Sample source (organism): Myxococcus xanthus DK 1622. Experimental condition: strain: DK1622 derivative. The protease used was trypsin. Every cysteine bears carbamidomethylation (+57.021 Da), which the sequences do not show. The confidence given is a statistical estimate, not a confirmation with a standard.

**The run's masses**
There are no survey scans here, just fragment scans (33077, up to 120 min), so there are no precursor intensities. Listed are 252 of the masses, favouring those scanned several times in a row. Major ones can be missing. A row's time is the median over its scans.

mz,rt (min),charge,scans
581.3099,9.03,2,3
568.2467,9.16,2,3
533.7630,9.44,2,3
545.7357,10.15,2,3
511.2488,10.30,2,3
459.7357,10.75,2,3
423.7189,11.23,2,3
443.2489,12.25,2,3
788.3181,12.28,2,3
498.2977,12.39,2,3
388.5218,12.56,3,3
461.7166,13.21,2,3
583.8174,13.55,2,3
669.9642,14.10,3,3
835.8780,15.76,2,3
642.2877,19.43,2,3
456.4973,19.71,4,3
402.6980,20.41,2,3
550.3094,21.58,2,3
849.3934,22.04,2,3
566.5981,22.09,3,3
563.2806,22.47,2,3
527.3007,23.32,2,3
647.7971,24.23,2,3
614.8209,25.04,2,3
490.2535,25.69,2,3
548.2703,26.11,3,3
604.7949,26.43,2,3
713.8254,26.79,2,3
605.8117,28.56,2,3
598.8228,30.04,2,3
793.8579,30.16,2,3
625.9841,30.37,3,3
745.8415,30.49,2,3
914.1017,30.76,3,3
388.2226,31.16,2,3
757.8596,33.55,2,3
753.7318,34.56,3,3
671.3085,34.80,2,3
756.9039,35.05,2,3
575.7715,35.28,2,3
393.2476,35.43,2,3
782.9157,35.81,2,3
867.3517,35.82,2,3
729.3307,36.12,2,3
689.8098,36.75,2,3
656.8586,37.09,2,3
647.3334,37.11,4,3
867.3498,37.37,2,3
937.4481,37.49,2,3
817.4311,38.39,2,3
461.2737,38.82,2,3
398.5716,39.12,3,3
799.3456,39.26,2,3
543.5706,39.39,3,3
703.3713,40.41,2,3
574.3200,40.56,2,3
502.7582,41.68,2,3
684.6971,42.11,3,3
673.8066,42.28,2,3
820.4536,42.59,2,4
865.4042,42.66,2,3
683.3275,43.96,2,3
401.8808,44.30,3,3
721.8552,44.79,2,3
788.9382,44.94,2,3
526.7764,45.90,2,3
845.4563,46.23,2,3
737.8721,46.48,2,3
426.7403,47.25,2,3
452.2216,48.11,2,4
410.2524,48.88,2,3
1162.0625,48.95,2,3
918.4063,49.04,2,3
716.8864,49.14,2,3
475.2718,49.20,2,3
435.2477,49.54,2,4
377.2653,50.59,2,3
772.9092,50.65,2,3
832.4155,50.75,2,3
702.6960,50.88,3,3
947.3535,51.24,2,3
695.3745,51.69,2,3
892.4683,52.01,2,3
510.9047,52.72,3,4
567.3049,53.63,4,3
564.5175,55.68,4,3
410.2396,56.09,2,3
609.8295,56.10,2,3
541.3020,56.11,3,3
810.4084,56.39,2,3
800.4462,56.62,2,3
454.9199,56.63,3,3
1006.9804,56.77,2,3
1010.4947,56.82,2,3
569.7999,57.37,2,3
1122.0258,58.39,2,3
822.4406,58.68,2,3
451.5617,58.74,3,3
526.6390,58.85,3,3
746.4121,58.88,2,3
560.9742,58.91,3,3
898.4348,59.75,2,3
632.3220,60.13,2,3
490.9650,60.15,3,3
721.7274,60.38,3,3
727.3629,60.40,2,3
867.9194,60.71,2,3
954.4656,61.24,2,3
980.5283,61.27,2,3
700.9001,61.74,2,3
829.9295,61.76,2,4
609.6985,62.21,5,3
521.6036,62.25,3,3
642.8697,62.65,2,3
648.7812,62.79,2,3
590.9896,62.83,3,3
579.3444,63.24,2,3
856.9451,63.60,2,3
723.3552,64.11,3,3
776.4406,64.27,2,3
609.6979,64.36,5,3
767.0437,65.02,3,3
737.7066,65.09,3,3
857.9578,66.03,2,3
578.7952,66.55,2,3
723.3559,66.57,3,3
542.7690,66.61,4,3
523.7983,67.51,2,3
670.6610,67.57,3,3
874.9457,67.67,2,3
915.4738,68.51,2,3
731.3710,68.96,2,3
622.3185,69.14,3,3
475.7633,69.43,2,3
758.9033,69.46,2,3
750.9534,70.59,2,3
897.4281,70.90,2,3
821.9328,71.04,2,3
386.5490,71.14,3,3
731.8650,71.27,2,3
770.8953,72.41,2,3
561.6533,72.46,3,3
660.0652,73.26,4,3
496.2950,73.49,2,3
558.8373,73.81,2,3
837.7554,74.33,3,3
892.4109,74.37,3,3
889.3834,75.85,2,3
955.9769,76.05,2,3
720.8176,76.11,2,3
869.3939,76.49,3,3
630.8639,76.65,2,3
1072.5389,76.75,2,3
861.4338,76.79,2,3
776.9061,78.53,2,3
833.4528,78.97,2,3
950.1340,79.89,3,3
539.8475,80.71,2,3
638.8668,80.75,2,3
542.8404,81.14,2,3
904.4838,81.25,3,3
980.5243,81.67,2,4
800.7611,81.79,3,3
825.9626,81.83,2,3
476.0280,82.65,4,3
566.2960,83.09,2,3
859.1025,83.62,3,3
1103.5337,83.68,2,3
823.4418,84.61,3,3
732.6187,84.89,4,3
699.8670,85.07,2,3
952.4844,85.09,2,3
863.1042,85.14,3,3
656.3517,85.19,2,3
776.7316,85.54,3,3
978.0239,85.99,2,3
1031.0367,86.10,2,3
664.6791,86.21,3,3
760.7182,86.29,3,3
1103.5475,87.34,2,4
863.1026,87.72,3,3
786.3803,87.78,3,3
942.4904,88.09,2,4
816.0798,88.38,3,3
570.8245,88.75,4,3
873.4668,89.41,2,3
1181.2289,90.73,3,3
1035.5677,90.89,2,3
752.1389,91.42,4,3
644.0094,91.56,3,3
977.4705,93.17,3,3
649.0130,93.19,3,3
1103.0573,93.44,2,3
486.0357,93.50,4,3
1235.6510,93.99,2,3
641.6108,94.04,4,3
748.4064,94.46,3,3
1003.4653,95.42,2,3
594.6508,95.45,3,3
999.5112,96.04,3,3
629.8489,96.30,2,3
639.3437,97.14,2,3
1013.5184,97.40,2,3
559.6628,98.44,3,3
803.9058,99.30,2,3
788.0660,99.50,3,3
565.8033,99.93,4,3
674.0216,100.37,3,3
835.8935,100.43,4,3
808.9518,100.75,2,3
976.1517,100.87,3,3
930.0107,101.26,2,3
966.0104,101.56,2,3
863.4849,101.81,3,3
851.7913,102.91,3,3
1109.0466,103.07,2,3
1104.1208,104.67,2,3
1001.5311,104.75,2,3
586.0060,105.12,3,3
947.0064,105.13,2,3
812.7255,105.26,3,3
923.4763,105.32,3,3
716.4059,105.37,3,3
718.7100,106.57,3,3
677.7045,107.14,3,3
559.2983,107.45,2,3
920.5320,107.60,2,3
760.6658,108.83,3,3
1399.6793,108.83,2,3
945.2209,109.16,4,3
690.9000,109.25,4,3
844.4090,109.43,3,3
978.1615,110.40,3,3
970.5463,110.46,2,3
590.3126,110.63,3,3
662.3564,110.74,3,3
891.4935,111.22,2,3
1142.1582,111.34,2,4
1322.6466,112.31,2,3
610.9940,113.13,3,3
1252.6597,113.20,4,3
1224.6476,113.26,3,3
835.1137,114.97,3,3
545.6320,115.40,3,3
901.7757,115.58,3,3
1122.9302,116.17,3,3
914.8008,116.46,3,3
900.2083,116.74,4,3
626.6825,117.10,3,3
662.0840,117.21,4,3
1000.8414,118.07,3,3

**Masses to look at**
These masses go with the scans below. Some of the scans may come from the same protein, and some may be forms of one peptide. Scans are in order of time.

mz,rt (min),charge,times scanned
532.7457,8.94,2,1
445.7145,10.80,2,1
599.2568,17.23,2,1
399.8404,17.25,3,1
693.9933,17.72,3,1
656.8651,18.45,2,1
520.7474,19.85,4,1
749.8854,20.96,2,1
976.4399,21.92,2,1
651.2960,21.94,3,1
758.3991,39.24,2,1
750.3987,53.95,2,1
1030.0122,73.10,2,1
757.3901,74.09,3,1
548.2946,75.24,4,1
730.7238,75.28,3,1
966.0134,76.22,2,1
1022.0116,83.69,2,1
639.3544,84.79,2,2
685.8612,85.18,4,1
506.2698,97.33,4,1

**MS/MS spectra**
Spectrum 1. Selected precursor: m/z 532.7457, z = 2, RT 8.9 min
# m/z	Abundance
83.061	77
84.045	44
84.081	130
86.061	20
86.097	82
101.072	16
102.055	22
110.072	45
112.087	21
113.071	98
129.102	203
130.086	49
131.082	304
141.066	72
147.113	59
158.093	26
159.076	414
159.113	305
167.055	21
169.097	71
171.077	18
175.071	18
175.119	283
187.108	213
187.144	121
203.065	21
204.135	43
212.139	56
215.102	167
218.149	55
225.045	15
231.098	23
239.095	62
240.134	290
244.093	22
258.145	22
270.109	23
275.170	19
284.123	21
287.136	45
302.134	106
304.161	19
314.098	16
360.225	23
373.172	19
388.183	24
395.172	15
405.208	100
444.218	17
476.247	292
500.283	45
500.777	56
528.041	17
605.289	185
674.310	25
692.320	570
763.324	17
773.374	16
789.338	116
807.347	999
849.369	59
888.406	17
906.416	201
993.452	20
Labelled peaks: 147.11 (y1), 906.42 (y10), 159.08 (b2), 287.14 (b4), 789.34 (b10), 129.10 (y1-H2O), 130.09 (y1-NH3), 258.15 (y2-H2O), 302.13 (y6-NH3^2), 888.41 (y10-H2O), 141.07 (b2-H2O), 131.08 (a2), 84.05 (immonium E-H2O), 84.08 (immonium K-NH3), 102.06 (immonium E)
Top hit: SAAGASSGAEEK, strong, 90%
From: Translation initiation factor IF-3 (infC, Q1DES4)

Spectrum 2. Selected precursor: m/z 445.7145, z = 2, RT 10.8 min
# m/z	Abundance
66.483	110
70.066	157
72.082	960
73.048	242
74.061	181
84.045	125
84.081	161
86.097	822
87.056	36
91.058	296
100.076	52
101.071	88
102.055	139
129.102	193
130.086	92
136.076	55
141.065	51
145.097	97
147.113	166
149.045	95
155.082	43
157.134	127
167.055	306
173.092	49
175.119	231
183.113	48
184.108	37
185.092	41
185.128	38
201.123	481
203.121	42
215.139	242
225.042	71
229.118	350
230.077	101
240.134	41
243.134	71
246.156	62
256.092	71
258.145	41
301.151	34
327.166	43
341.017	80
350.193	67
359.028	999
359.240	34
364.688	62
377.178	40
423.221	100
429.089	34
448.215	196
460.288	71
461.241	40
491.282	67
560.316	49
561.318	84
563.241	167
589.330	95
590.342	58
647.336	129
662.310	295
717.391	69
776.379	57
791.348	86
Labelled peaks: 175.12 (y1), 377.18 (y3), 448.22 (y4), 563.24 (y5), 662.31 (y6), 791.35 (y7), 229.12 (b2), 201.12 (a2), 72.08 (immonium V), 84.05 (immonium E-H2O), 102.06 (immonium E)
Top hit: VEVDASDR, very strong, 99%
From: Lipoprotein (MXAN_0022, Q1DGB8)
Likely also present: ATQETLAR, charge 2, m/z 445.24; its peaks: 173.09 (b2), 246.16 (y2), 301.15 (b3), 359.24 (y3), 460.29 (y4), 589.33 (y5), 717.39 (y6)

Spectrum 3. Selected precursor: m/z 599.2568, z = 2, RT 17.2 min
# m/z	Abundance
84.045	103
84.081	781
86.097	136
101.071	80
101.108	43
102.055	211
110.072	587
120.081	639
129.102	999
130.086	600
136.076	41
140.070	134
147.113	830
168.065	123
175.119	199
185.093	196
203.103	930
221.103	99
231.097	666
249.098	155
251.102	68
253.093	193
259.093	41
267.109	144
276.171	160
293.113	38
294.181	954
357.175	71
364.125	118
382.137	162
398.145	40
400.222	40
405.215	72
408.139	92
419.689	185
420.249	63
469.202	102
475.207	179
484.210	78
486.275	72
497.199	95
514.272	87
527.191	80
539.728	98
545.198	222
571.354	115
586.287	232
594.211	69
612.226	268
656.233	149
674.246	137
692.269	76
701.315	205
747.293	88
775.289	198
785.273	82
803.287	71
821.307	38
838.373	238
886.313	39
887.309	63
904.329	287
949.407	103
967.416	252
Labelled peaks: 147.11 (y1), 294.18 (y2), 586.29 (y4), 701.32 (y5), 838.37 (y6), 419.69 (y6^2), 967.42 (y7), 484.21 (y7^2), 231.10 (b2), 497.20 (b4), 612.23 (b5), 775.29 (b6), 904.33 (b7), 129.10 (y1-H2O), 130.09 (y1-NH3), 276.17 (y2-H2O), 405.22 (y3-H2O), 949.41 (y7-H2O), 475.21 (y7-H2O^2), 539.73 (y8-H2O^2), 594.21 (b5-H2O), 886.31 (b7-H2O), 203.10 (a2), 469.20 (a4), 747.29 (a6), 249.10 (internal-EH-H2O), 253.09 (internal-HD), 259.09 (internal-EE), 267.11 (internal-EH), 293.11 (internal-YE), 364.13 (internal-EHD-H2O), 382.14 (internal-EHD), 408.14 (internal-DYE), 545.20 (internal-EHDY), 84.05 (immonium E-H2O), 84.08 (immonium K-NH3), 101.11 (immonium K), 102.06 (immonium E), 110.07 (immonium H), 120.08 (immonium F), 136.08 (immonium Y)
Top hit: TEEHDYEFK, very strong, 99%
From: Translation initiation factor IF-3 (infC, Q1DES4)

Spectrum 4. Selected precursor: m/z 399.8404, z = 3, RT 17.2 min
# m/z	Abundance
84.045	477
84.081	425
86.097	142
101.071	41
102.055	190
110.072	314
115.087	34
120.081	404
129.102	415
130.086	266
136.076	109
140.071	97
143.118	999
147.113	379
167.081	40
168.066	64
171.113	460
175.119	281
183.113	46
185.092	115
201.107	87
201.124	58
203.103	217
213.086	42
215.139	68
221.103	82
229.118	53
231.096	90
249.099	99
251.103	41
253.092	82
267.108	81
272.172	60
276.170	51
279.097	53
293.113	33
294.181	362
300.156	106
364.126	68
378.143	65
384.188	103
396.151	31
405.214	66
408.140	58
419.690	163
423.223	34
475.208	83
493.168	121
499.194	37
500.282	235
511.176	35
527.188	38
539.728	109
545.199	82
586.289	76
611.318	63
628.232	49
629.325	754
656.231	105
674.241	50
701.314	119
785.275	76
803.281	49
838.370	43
The same neutral mass as scan 3, at another charge and at about the same time. Recurring here: scan 3's b2, y1, y2, y4, y5, y6 and y6^2.
Labelled peaks: 147.11 (y1), 294.18 (y2), 423.22 (y3), 586.29 (y4), 701.31 (y5), 838.37 (y6), 419.69 (y6^2), 231.10 (b2), 249.10 (b4^2), 129.10 (y1-H2O), 130.09 (y1-NH3), 276.17 (y2-H2O), 405.21 (y3-H2O), 475.21 (y7-H2O^2), 539.73 (y8-H2O^2), 213.09 (b2-H2O), 203.10 (a2), 378.14 (internal-EEH-H2O), 396.15 (internal-EEH), 408.14 (internal-DYE), 511.18 (internal-EEHD), 545.20 (internal-EHDY), 84.05 (immonium E-H2O), 84.08 (immonium K-NH3), 102.06 (immonium E), 110.07 (immonium H), 120.08 (immonium F), 136.08 (immonium Y)
Top hit: TEEHDYEFK, very strong, 99%
From: Translation initiation factor IF-3 (infC, Q1DES4)

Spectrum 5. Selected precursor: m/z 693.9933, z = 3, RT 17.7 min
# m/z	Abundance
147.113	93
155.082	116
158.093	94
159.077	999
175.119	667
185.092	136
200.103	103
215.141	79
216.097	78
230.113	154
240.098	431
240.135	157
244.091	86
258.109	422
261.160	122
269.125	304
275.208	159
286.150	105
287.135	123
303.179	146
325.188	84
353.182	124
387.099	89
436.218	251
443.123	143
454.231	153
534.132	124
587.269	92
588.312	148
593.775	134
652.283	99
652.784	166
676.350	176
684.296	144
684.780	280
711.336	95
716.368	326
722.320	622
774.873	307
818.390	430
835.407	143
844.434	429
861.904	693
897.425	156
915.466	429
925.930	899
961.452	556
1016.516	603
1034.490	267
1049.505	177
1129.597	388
Against scan 1, the neutral mass is about 1015.48 Da heavier. The peaks in common include scan 1's b2, b4 and y1.
Labelled peaks: 147.11 (y1), 275.21 (y2), 774.87 (y14^2), 818.39 (y15^2), 861.90 (y16^2), 897.43 (y17^2), 925.93 (y18^2), 961.45 (y19^2), 159.08 (b2), 230.11 (b3), 287.14 (b4), 269.13 (b4-H2O), 200.10 (internal-AAG), 216.10 (internal-GAS)
Top hit: SAAGASSGAEEKAEETAEEKK, strong, 90%
From: Translation initiation factor IF-3 (infC, Q1DES4)
Likely also present: EQLTAQQGQVER, charge 2, m/z 693.85; its peaks: 175.12 (y1), 258.11 (b2), 588.31 (y5), 716.37 (y6), 915.47 (y8), 1016.52 (y9), 1129.60 (y10)

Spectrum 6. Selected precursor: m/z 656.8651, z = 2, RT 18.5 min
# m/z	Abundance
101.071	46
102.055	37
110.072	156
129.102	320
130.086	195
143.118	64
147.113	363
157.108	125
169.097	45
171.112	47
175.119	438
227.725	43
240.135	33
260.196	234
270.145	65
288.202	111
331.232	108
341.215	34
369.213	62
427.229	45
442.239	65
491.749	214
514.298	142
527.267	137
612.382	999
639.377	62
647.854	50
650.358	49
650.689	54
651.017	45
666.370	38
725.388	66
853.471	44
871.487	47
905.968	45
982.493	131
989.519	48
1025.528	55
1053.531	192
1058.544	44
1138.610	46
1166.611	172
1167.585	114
Labelled peaks: 147.11 (y1), 260.20 (y2), 331.23 (y3), 871.49 (y8), 514.30 (y9^2), 171.11 (b2), 442.24 (b4), 725.39 (b7), 427.23 (b8^2), 982.49 (b9), 491.75 (b9^2), 1053.53 (b10), 527.27 (b10^2), 1166.61 (b11), 129.10 (y1-H2O), 130.09 (y1-NH3), 853.47 (y8-H2O), 143.12 (a2), 1025.53 (a10), 1138.61 (a11), 647.85 (precursor-H2O^2), 101.07 (immonium Q), 102.06 (immonium E)
Top hit: VADRPSVQEALK, very strong, 99%
From: Glutathione S-transferase (gst, Q1CZB6)

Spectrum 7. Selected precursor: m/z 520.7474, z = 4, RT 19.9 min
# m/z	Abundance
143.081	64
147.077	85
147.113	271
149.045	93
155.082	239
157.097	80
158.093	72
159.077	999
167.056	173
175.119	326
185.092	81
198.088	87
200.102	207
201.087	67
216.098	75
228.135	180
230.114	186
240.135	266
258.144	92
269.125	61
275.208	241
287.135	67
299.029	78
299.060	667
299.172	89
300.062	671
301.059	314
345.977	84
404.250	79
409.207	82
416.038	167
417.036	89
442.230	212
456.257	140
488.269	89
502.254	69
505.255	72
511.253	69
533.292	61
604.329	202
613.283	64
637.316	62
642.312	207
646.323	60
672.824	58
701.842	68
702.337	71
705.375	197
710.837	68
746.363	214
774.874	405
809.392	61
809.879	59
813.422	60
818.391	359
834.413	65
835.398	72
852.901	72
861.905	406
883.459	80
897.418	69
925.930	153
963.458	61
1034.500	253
The same neutral mass as scan 5, at another charge, but 2 min later. The peaks in common include scan 5's b4, y1, y2, y14^2, y15^2, y16^2, y17^2 and y18^2.
Labelled peaks: 147.11 (y1), 275.21 (y2), 404.25 (y3), 533.29 (y4), 604.33 (y5), 705.38 (y6), 834.41 (y7), 963.46 (y8), 1034.50 (y9), 646.32 (y11^2), 710.84 (y12^2), 746.36 (y13^2), 774.87 (y14^2), 818.39 (y15^2), 861.91 (y16^2), 897.42 (y17^2), 925.93 (y18^2), 159.08 (b2), 230.11 (b3), 287.14 (b4), 258.14 (y4-H2O^2), 637.32 (y11-H2O^2), 701.84 (y12-H2O^2), 702.34 (y12-NH3^2), 809.39 (y15-H2O^2), 809.88 (y15-NH3^2), 852.90 (y16-H2O^2), 269.13 (b4-H2O), 143.08 (internal-AA), 198.09 (internal-GAS-H2O), 200.10 (internal-AAG), 201.09 (internal-AE), 216.10 (internal-GAS)
Top hit: SAAGASSGAEEKAEETAEEKK, very strong, 99%
From: Translation initiation factor IF-3 (infC, Q1DES4)

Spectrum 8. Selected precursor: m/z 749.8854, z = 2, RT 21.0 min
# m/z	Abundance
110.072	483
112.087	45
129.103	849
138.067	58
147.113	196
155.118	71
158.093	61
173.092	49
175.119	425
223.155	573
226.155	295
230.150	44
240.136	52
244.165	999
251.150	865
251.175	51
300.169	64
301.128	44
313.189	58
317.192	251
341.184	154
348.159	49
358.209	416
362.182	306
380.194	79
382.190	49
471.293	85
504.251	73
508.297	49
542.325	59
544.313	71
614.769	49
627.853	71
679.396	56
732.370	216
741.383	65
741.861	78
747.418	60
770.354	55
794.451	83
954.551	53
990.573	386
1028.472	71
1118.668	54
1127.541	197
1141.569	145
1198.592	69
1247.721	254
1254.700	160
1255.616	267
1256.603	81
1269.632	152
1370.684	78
Labelled peaks: 147.11 (y1), 244.17 (y2), 358.21 (y3), 471.29 (y4), 542.33 (y5), 679.40 (y6), 1127.54 (y10), 1198.59 (y11), 1269.63 (y12), 1370.68 (y13), 230.15 (b2), 1028.47 (b10), 1141.57 (b11), 1255.62 (b12), 129.10 (y1-H2O), 226.16 (y2-H2O), 341.18 (y3-NH3), 741.38 (precursor-NH3^2), 110.07 (immonium H)
Top hit: KTAAGEDFHAINPK, very strong, 99%
From: Glutathione S-transferase (gst, Q1CZB6)
Likely also present: HLEKPVHISVNPK, charge 2, m/z 749.43; its peaks: 251.15 (b2), 380.19 (b3), 544.31 (y5), 794.45 (y7), 954.55 (b8), 990.57 (y9), 1118.67 (y10), 1254.70 (b11)

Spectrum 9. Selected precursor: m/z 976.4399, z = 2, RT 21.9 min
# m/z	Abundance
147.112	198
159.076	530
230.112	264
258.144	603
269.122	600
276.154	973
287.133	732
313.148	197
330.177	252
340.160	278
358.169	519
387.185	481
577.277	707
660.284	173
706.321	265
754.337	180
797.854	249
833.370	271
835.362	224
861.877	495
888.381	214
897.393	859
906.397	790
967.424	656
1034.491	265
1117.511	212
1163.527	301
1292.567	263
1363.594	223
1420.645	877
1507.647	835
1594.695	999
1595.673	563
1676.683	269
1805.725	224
Compared with scan 5, the neutral mass is about 128.09 Da lighter. The peaks in common include scan 5's b2, b3, b4 and y1. Shifted by that mass, divided by the ion's charge: scan 5's y15^2 to 754.34 (y14^2 here), y16^2 to 797.85 (y15^2 here), y17^2 to 833.37 (y16^2 here), y18^2 to 861.88 (y17^2 here), y19^2 to 897.39 (y18^2 here).
Labelled peaks: 147.11 (y1), 276.15 (y2), 577.28 (y5), 706.32 (y6), 835.36 (y7), 906.40 (y8), 1034.49 (y9), 1163.53 (y10), 1292.57 (y11), 1363.59 (y12), 1420.65 (y13), 1507.65 (y14), 754.34 (y14^2), 1594.70 (y15), 797.85 (y15^2), 833.37 (y16^2), 861.88 (y17^2), 897.39 (y18^2), 159.08 (b2), 230.11 (b3), 287.13 (b4), 358.17 (b5), 660.28 (b9), 1117.51 (b13), 1805.73 (b19), 258.14 (y2-H2O), 387.19 (y3-H2O), 888.38 (y8-H2O), 269.12 (b4-H2O), 340.16 (b5-H2O), 330.18 (a5), 967.42 (precursor-H2O^2)
Top hit: SAAGASSGAEEKAEETAEEK, very strong, 99%
From: Translation initiation factor IF-3 (infC, Q1DES4)

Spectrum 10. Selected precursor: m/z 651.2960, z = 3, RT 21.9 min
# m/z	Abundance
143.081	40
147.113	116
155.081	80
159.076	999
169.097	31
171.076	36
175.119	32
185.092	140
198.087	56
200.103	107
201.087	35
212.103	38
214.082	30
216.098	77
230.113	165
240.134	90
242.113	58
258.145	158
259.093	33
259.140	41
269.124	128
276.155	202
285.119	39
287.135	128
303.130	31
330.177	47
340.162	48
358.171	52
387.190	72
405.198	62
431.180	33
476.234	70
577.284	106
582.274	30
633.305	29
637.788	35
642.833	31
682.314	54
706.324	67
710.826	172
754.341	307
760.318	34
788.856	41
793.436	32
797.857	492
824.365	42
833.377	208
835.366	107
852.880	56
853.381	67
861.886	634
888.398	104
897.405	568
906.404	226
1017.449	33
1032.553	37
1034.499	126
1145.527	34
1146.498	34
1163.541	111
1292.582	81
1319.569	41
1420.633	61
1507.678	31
The same neutral mass as scan 9, in a different charge state and at about the same time. Shared peaks include scan 9's y11, y13, y14, y14^2, y15^2, y16^2, y17^2 and y18^2.
Labelled peaks: 147.11 (y1), 276.16 (y2), 405.20 (y3), 476.23 (y4), 577.28 (y5), 706.32 (y6), 835.37 (y7), 906.40 (y8), 1034.50 (y9), 1163.54 (y10), 582.27 (y10^2), 1292.58 (y11), 682.31 (y12^2), 1420.63 (y13), 710.83 (y13^2), 1507.68 (y14), 754.34 (y14^2), 797.86 (y15^2), 833.38 (y16^2), 861.89 (y17^2), 897.41 (y18^2), 159.08 (b2), 230.11 (b3), 287.14 (b4), 358.17 (b5), 258.15 (y2-H2O), 387.19 (y3-H2O), 888.40 (y8-H2O), 1145.53 (y10-H2O), 637.79 (y11-H2O^2), 788.86 (y15-H2O^2), 824.37 (y16-H2O^2), 852.88 (y17-H2O^2), 212.10 (b3-H2O), 269.12 (b4-H2O), 340.16 (b5-H2O), 259.14 (a4), 330.18 (a5), 143.08 (internal-AA), 198.09 (internal-GAS-H2O), 200.10 (internal-AAG), 201.09 (internal-AE), 216.10 (internal-GAS), 259.09 (internal-EE), 303.13 (internal-GASS), 431.18 (internal-AEET), 853.38 (y17-H2O^2+i)
Top hit: SAAGASSGAEEKAEETAEEK, very strong, 99%
From: Translation initiation factor IF-3 (infC, Q1DES4)

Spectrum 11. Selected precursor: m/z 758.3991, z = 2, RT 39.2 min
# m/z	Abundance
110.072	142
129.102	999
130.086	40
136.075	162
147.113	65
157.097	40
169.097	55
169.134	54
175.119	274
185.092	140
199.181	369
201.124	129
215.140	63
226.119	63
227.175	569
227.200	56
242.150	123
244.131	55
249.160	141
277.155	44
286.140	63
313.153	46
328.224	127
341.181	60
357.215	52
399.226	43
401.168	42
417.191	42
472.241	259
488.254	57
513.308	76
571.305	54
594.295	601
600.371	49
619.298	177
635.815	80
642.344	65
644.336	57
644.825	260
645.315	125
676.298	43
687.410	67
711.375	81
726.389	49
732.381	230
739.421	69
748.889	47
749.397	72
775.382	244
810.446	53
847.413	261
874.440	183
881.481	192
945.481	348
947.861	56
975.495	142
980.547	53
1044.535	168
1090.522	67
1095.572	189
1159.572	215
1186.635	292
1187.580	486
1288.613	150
Labelled peaks: 175.12 (y1), 676.30 (y5), 775.38 (y6), 874.44 (y7), 945.48 (y8), 1044.54 (y9), 1159.57 (y10), 644.34 (y11^2), 357.22 (b3), 472.24 (b4), 571.31 (b5), 642.34 (b6), 711.38 (y6-CH4SO), 810.45 (y7-CH4SO), 881.48 (y8-CH4SO), 980.55 (y9-CH4SO), 1095.57 (y10-CH4SO), 635.82 (y11-NH3^2), 201.12 (a2), 726.39 (precursor-CH4SO^2), 749.40 (precursor-H2O^2), 286.14 (internal-DVA)
Top hit: DLKDVAVVEQM(+15.99)PR, strong, 95%
From: Translation initiation factor IF-3 (infC, Q1DES4)
Likely also present: LLTPDKDLGQCVR, charge 2, m/z 757.90; its peaks: 227.18 (b2), 328.22 (b3), 619.30 (y5), 732.38 (y6), 975.50 (y8), 1090.52 (y9), 1187.58 (y10)

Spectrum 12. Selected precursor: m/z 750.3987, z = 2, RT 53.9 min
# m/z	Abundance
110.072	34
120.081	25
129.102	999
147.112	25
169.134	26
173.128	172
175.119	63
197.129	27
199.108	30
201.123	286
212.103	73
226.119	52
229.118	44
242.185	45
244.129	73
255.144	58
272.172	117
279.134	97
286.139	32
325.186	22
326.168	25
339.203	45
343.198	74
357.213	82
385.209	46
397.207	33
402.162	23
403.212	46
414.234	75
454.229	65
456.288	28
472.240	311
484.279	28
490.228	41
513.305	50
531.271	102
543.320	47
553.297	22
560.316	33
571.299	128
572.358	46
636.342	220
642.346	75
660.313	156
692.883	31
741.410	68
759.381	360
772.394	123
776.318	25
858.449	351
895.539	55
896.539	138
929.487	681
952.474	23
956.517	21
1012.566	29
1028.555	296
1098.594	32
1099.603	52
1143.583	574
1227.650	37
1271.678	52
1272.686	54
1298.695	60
Relative to scan 11, this peptide measures about 16.00 Da lighter. Shared peaks include that scan's b3, b4, b6 and y1. Moved by the same mass: scan 11's y5 to 660.31, y6 to 759.38, y7 to 858.45, y8 to 929.49, y9 to 1028.56.
Labelled peaks: 175.12 (y1), 272.17 (y2), 403.21 (y3), 531.27 (y4), 660.31 (y5), 759.38 (y6), 858.45 (y7), 929.49 (y8), 1028.56 (y9), 1143.58 (y10), 1271.68 (y11), 636.34 (y11^2), 692.88 (y12^2), 229.12 (b2), 357.21 (b3), 472.24 (b4), 642.35 (b6), 741.41 (b7), 255.14 (y2-NH3), 339.20 (b3-H2O), 454.23 (b4-H2O), 553.30 (b5-H2O), 201.12 (a2), 242.19 (internal-LK), 244.13 (internal-KD), 286.14 (internal-DVA), 343.20 (internal-KDV), 385.21 (internal-DVAV), 414.23 (internal-KDVA), 1272.69 (y11+i)
Top hit: DLKDVAVVEQMPR, very strong, 99%
From: Translation initiation factor IF-3 (infC, Q1DES4)

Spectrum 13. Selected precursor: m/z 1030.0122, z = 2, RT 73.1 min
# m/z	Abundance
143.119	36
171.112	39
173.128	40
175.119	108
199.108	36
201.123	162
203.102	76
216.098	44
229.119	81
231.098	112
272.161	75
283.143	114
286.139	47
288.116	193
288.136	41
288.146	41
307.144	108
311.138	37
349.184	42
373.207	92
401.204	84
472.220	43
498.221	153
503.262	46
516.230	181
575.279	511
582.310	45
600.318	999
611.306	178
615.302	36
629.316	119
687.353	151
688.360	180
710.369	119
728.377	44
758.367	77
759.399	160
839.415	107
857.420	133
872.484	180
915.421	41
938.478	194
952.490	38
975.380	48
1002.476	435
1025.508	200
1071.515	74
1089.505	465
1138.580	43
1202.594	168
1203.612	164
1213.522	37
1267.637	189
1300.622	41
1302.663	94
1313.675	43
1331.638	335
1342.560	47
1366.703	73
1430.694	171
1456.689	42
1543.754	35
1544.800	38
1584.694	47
Labelled peaks: 307.14 (y2), 503.26 (y4), 600.32 (y5), 687.35 (y6), 1002.48 (y9), 1089.51 (y10), 1202.59 (y11), 1331.64 (y12), 1430.69 (y13), 231.10 (b2), 288.12 (b3), 401.20 (b4), 516.23 (b5), 629.32 (b6), 728.38 (b7), 857.42 (b8), 938.48 (y9-CH4SO), 1025.51 (y10-CH4SO), 1267.64 (y12-CH4SO), 1366.70 (y13-CH4SO), 498.22 (b5-H2O), 611.31 (b6-H2O), 710.37 (b7-H2O), 839.42 (b8-H2O), 952.49 (b9-H2O), 203.10 (a2), 373.21 (a4), 143.12 (internal-GL-CO), 171.11 (internal-GL), 173.13 (internal-IS-CO), 201.12 (internal-IS), 229.12 (internal-LD), 286.14 (internal-GLD)
Top hit: TEGLDLVEISPM(+15.99)ASPPVCK, very strong, 99%
From: Translation initiation factor IF-3 (infC, Q1DES4)

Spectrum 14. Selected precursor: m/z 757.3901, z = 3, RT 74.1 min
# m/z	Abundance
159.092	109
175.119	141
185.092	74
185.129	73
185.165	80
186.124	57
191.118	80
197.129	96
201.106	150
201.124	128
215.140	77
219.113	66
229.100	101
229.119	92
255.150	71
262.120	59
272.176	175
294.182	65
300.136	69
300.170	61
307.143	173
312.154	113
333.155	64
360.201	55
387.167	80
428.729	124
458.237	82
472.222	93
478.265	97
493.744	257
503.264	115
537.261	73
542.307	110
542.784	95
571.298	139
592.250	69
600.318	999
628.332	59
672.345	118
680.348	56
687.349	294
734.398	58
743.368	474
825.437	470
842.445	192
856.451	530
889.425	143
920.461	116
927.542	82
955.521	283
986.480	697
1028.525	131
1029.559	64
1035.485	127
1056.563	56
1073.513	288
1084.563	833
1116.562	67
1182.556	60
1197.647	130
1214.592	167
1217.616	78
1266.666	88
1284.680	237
Against scan 13, this peptide measures about 211.14 Da heavier. The peaks in common include scan 13's y2, y4, y5 and y6.
Labelled peaks: 307.14 (y2), 503.26 (y4), 600.32 (y5), 687.35 (y6), 889.43 (y8), 986.48 (y9), 493.74 (y9^2), 1073.51 (y10), 537.26 (y10^2), 458.24 (b4), 743.37 (b7), 856.45 (b8), 428.73 (b8^2), 955.52 (b9), 478.27 (b9^2), 1084.56 (b10), 542.78 (b10^2), 1197.65 (b11), 1284.68 (b12), 1266.67 (b12-H2O), 1056.56 (a10), 185.09 (internal-SP), 197.13 (internal-PV), 201.11 (internal-PM-CO), 201.12 (internal-IS), 229.10 (internal-PM), 229.12 (internal-LD), 294.18 (internal-PPV), 300.14 (internal-PMA), 387.17 (internal-SPMA)
Top hit: ARTEGLDLVEISPMASPPVCK, very strong, 99%
From: Translation initiation factor IF-3 (infC, Q1DES4)
Likely also present: AFNFDGEFNIANR, charge 2, m/z 757.85; its peaks: 175.12 (y1), 219.11 (b2), 333.16 (b3), 360.20 (y3), 734.40 (y6), 920.46 (y8), 1035.49 (y9), 1182.56 (y10)

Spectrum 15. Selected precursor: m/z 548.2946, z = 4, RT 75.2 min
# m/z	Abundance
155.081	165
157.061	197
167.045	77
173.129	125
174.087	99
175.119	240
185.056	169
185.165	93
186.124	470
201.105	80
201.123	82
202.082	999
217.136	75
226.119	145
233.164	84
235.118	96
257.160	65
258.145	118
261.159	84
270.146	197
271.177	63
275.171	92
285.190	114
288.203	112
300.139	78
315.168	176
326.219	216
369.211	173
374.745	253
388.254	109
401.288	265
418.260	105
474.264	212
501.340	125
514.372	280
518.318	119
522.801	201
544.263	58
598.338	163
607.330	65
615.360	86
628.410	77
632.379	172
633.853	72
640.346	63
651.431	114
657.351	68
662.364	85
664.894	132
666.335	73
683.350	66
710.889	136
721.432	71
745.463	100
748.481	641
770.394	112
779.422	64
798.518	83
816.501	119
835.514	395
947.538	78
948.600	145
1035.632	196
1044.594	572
Labelled peaks: 175.12 (y1), 288.20 (y2), 401.29 (y3), 514.37 (y4), 651.43 (y5), 326.22 (y5^2), 748.48 (y6), 374.75 (y6^2), 835.51 (y7), 418.26 (y7^2), 948.60 (y8), 1035.63 (y9), 518.32 (y9^2), 598.34 (y10^2), 633.85 (y11^2), 662.36 (y12^2), 710.89 (y13^2), 474.26 (y13^3), 770.39 (b6), 271.18 (y2-NH3), 666.34 (b5-NH3), 226.12 (internal-PGA)
Top hit: MKLFYSPGACSLSPHIILR, very strong, 99%
From: Glutathione S-transferase (gst, Q1CZB6)

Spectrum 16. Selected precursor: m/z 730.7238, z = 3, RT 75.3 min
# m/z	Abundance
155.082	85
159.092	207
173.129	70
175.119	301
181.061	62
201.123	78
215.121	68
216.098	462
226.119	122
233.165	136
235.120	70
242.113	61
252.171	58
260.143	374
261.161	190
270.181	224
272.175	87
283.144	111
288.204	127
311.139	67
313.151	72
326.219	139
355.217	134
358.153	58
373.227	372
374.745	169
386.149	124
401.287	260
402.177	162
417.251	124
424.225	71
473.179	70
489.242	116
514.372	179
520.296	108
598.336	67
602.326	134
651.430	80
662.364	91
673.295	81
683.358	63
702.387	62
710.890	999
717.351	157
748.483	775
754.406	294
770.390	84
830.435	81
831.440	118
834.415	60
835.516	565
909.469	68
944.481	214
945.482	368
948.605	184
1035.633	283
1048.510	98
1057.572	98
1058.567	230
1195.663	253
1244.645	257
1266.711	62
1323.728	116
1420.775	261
The same neutral mass as scan 15, at another charge and at about the same time. Shared peaks include that scan's y6, y6^2, y7, y8, y9, y10^2, y12^2 and y13^2.
Labelled peaks: 175.12 (y1), 288.20 (y2), 401.29 (y3), 514.37 (y4), 651.43 (y5), 326.22 (y5^2), 748.48 (y6), 374.75 (y6^2), 835.52 (y7), 948.61 (y8), 1035.63 (y9), 1195.66 (y10), 598.34 (y10^2), 1266.71 (y11), 1323.73 (y12), 662.36 (y12^2), 1420.78 (y13), 710.89 (y13^2), 754.41 (y14^2), 909.47 (y16^2), 260.14 (b2), 373.23 (b3), 520.30 (b4), 683.36 (b5), 770.39 (b6), 355.22 (b3-H2O), 155.08 (internal-PG), 173.13 (internal-SL-CO), 201.12 (internal-SL), 226.12 (internal-PGA), 233.17 (internal-LF-CO), 235.12 (internal-PH), 242.11 (internal-SPG), 261.16 (internal-LF), 283.14 (internal-FY-CO), 311.14 (internal-FY), 313.15 (internal-SPGA), 386.15 (internal-PGAC), 424.23 (internal-LFY), 473.18 (internal-PGACS)
Top hit: MKLFYSPGACSLSPHIILR, very strong, 99%
From: Glutathione S-transferase (gst, Q1CZB6)

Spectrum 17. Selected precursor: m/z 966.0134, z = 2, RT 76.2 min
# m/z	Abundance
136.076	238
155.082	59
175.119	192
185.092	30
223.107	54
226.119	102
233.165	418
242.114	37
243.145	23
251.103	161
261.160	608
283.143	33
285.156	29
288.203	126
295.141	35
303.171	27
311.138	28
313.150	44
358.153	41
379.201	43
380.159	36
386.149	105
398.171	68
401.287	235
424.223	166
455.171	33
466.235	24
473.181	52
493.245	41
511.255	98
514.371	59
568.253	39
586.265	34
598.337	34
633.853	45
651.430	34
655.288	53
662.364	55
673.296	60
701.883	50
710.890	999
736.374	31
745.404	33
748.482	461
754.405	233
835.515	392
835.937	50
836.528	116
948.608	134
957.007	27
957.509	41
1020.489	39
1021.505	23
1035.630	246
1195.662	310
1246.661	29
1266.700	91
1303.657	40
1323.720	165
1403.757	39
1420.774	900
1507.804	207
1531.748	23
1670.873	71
Relative to scan 15, this peptide measures about 259.14 Da lighter. Recurring here: that scan's y6, y7, y8, y9, y10^2, y11^2, y12^2 and y13^2. Moved by the same mass: scan 15's b6 to 511.26 (b4 here).
Labelled peaks: 175.12 (y1), 288.20 (y2), 401.29 (y3), 514.37 (y4), 651.43 (y5), 748.48 (y6), 835.52 (y7), 948.61 (y8), 1035.63 (y9), 1195.66 (y10), 598.34 (y10^2), 1266.70 (y11), 633.85 (y11^2), 1323.72 (y12), 662.36 (y12^2), 1420.77 (y13), 710.89 (y13^2), 1507.80 (y14), 754.41 (y14^2), 1670.87 (y15), 835.94 (y15^2), 261.16 (b2), 424.22 (b3), 511.26 (b4), 736.37 (b7), 1403.76 (y13-NH3), 701.88 (y13-H2O^2), 745.40 (y14-H2O^2), 493.25 (b4-H2O), 233.17 (a2), 957.01 (precursor-H2O^2), 957.51 (precursor-NH3^2), 155.08 (internal-PG), 185.09 (internal-SP), 223.11 (internal-YS-CO), 226.12 (internal-PGA), 242.11 (internal-SPG), 251.10 (internal-YS), 283.14 (internal-FY-CO), 311.14 (internal-FY), 313.15 (internal-SPGA), 380.16 (internal-FYS-H2O), 386.15 (internal-PGAC), 398.17 (internal-FYS), 473.18 (internal-PGACS), 586.27 (internal-PGACSL), 136.08 (immonium Y)
Top hit: LFYSPGACSLSPHIILR, very strong, 99%
From: Glutathione S-transferase (gst, Q1CZB6)

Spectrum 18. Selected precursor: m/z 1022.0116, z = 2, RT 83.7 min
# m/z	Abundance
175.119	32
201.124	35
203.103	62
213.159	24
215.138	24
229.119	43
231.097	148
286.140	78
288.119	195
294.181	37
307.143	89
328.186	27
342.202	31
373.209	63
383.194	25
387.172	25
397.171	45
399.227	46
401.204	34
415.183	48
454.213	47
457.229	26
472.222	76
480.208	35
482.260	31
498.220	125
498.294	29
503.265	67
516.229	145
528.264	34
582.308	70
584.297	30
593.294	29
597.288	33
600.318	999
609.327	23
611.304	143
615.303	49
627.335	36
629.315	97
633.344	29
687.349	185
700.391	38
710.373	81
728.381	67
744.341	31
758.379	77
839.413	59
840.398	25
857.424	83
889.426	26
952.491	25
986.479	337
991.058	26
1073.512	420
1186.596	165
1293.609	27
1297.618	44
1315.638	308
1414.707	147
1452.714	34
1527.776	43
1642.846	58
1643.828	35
Against scan 13, this peptide measures about 16.00 Da lighter. The peaks in common include that scan's b5, b6, b7, b8, y2, y4, y5 and y6. Shifted by that mass: scan 13's y9 to 986.48, y10 to 1073.51, y11 to 1186.60, y12 to 1315.64, y13 to 1414.71.
Labelled peaks: 307.14 (y2), 503.27 (y4), 600.32 (y5), 687.35 (y6), 758.38 (y7), 889.43 (y8), 986.48 (y9), 1073.51 (y10), 1186.60 (y11), 1315.64 (y12), 1414.71 (y13), 231.10 (b2), 288.12 (b3), 401.20 (b4), 516.23 (b5), 629.32 (b6), 728.38 (b7), 857.42 (b8), 1297.62 (y12-H2O), 383.19 (b4-H2O), 498.22 (b5-H2O), 611.30 (b6-H2O), 710.37 (b7-H2O), 839.41 (b8-H2O), 952.49 (b9-H2O), 203.10 (a2), 373.21 (a4), 700.39 (a7), 201.12 (internal-IS), 213.16 (internal-LV), 229.12 (internal-LD), 286.14 (internal-GLD), 294.18 (internal-PPV), 328.19 (internal-DLV), 342.20 (internal-LDL), 387.17 (internal-SPMA), 399.23 (internal-GLDL), 415.18 (internal-EGLD), 454.21 (internal-PPVC), 457.23 (internal-DLVE)
Top hit: TEGLDLVEISPMASPPVCK, very strong, 99%
From: Translation initiation factor IF-3 (infC, Q1DES4)

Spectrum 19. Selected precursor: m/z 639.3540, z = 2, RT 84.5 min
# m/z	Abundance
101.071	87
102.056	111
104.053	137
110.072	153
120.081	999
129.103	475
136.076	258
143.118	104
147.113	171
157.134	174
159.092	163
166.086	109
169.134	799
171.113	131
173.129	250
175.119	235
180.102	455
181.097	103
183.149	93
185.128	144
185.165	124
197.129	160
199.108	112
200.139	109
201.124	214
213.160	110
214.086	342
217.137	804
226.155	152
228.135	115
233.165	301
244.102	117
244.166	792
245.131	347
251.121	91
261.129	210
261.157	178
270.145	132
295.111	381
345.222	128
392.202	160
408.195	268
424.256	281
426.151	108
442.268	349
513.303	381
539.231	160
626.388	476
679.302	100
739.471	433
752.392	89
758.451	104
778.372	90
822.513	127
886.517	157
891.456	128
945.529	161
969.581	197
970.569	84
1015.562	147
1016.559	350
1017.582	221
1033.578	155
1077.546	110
Labelled peaks: 147.11 (y1), 244.17 (y2), 442.27 (y4), 513.30 (y5), 626.39 (y6), 739.47 (y7), 886.52 (y8), 1033.58 (y9), 245.13 (b2), 392.20 (b3), 539.23 (b4), 129.10 (y1-H2O), 226.16 (y2-H2O), 424.26 (y4-H2O), 822.51 (y8-CH4SO), 969.58 (y9-CH4SO), 1015.56 (y9-H2O), 1016.56 (y9-NH3), 217.14 (a2), 157.13 (internal-LA-CO), 171.11 (internal-PT-CO), 181.10 (internal-PT-H2O), 185.13 (internal-LA), 199.11 (internal-PT), 261.13 (internal-M(+15.99)I), 270.15 (internal-APT), 295.11 (internal-FM(+15.99)), 408.20 (internal-FM(+15.99)I), 426.15 (internal-MFM(+15.99)), 104.05 (immonium M), 120.08 (immonium F)
Top hit: LMFM(+15.99)ILAPTPK, strong, 90% or LM(+15.99)FMILAPTPK, very weak, 10%
The peaks do not settle the modification site.
From: Translation initiation factor IF-3 (infC, Q1DES4)

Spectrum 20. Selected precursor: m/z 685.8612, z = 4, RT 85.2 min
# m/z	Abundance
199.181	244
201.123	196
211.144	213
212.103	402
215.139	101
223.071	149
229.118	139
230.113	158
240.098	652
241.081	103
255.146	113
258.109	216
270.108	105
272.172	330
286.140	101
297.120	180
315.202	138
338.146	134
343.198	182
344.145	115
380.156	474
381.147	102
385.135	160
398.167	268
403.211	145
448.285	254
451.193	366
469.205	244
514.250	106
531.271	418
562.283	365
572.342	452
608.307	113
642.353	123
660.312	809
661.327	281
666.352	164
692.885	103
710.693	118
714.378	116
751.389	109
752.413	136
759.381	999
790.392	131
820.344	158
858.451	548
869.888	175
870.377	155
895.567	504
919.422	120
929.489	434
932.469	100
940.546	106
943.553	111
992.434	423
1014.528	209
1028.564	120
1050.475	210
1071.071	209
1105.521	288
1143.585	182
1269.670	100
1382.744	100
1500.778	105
Compared with scan 12, this peptide measures about 1240.63 Da heavier. The peaks in common include scan 12's y4, y5, y6, y7, y8, y9, y10 and y12^2.
Labelled peaks: 272.17 (y2), 403.21 (y3), 531.27 (y4), 660.31 (y5), 759.38 (y6), 858.45 (y7), 929.49 (y8), 1028.56 (y9), 1143.59 (y10), 692.89 (y12^2), 1014.53 (y18^2), 1071.07 (y19^2), 714.38 (y19^3), 258.11 (b2), 255.15 (y2-NH3), 240.10 (b2-H2O), 241.08 (b2-NH3), 297.12 (b3-H2O), 398.17 (b4-H2O), 469.21 (b5-H2O), 230.11 (a2), 201.12 (internal-LD-CO), 229.12 (internal-LD), 286.14 (internal-DVA), 343.20 (internal-KDV), 344.15 (internal-LDD)
Top hit: EQGTAILDDVAKDLKDVAVVEQMPR, very strong, 99%
From: Translation initiation factor IF-3 (infC, Q1DES4)

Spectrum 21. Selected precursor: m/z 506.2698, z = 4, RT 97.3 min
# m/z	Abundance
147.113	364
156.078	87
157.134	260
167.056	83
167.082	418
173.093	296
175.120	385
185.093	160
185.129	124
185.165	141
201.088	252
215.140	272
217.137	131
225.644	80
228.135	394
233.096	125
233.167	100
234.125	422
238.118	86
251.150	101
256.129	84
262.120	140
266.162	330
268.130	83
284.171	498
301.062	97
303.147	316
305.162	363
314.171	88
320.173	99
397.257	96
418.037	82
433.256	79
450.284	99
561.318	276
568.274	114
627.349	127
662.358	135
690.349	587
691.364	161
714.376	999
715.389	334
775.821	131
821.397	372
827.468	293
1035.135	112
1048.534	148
Labelled peaks: 147.11 (y1), 284.17 (y2), 397.26 (y3), 627.35 (y5), 314.17 (y5^2), 714.38 (y6), 827.47 (y7), 320.17 (b2), 433.26 (b3), 561.32 (b4), 690.35 (b5), 821.40 (b6), 1048.53 (b8), 266.16 (y2-H2O), 303.15 (b2-NH3), 228.14 (internal-LN), 234.13 (internal-NF-CO), 251.15 (internal-IH), 262.12 (internal-NF)
Top hit: YRLQEMLNFISTEIHK, very strong, 99%
From: Glutathione S-transferase (gst, Q1CZB6)

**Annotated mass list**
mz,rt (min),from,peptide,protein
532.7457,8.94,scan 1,SAAGASSGAEEK,infC
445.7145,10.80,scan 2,VEVDASDR,Lipoprotein (Q1DGB8)
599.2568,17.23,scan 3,TEEHDYEFK,infC
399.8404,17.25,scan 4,TEEHDYEFK,infC
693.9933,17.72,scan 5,SAAGASSGAEEKAEETAEEKK,infC
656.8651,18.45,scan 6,VADRPSVQEALK,gst
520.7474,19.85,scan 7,SAAGASSGAEEKAEETAEEKK,infC
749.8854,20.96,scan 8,KTAAGEDFHAINPK,gst
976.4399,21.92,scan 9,SAAGASSGAEEKAEETAEEK,infC
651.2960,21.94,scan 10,SAAGASSGAEEKAEETAEEK,infC
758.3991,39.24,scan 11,DLKDVAVVEQM(+15.99)PR,infC
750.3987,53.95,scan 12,DLKDVAVVEQMPR,infC
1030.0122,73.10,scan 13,TEGLDLVEISPM(+15.99)ASPPVCK,infC
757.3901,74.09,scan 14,ARTEGLDLVEISPMASPPVCK,infC
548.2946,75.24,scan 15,MKLFYSPGACSLSPHIILR,gst
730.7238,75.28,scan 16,MKLFYSPGACSLSPHIILR,gst
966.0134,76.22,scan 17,LFYSPGACSLSPHIILR,gst
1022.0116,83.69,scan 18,TEGLDLVEISPMASPPVCK,infC
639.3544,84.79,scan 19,LMFM(+15.99)ILAPTPK (site uncertain),infC
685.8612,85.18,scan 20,EQGTAILDDVAKDLKDVAVVEQMPR,infC
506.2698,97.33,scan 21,YRLQEMLNFISTEIHK,gst

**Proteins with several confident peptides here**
- Scans 1, 3, 4, 5, 7, 9, 10, 11, 12, 13, 14, 18, 19 and 20: 9 peptides of Translation initiation factor IF-3 (infC, Q1DES4). These scans cover residues 48-68, 104-112, 141-165, 170-180 and 210-230 of its 247 residues.
- Scans 6, 8, 15, 16, 17 and 21: 5 peptides of Glutathione S-transferase (gst, Q1CZB6). These scans cover residues 1-19, 36-49, 92-107 and 185-196 of its 202 residues.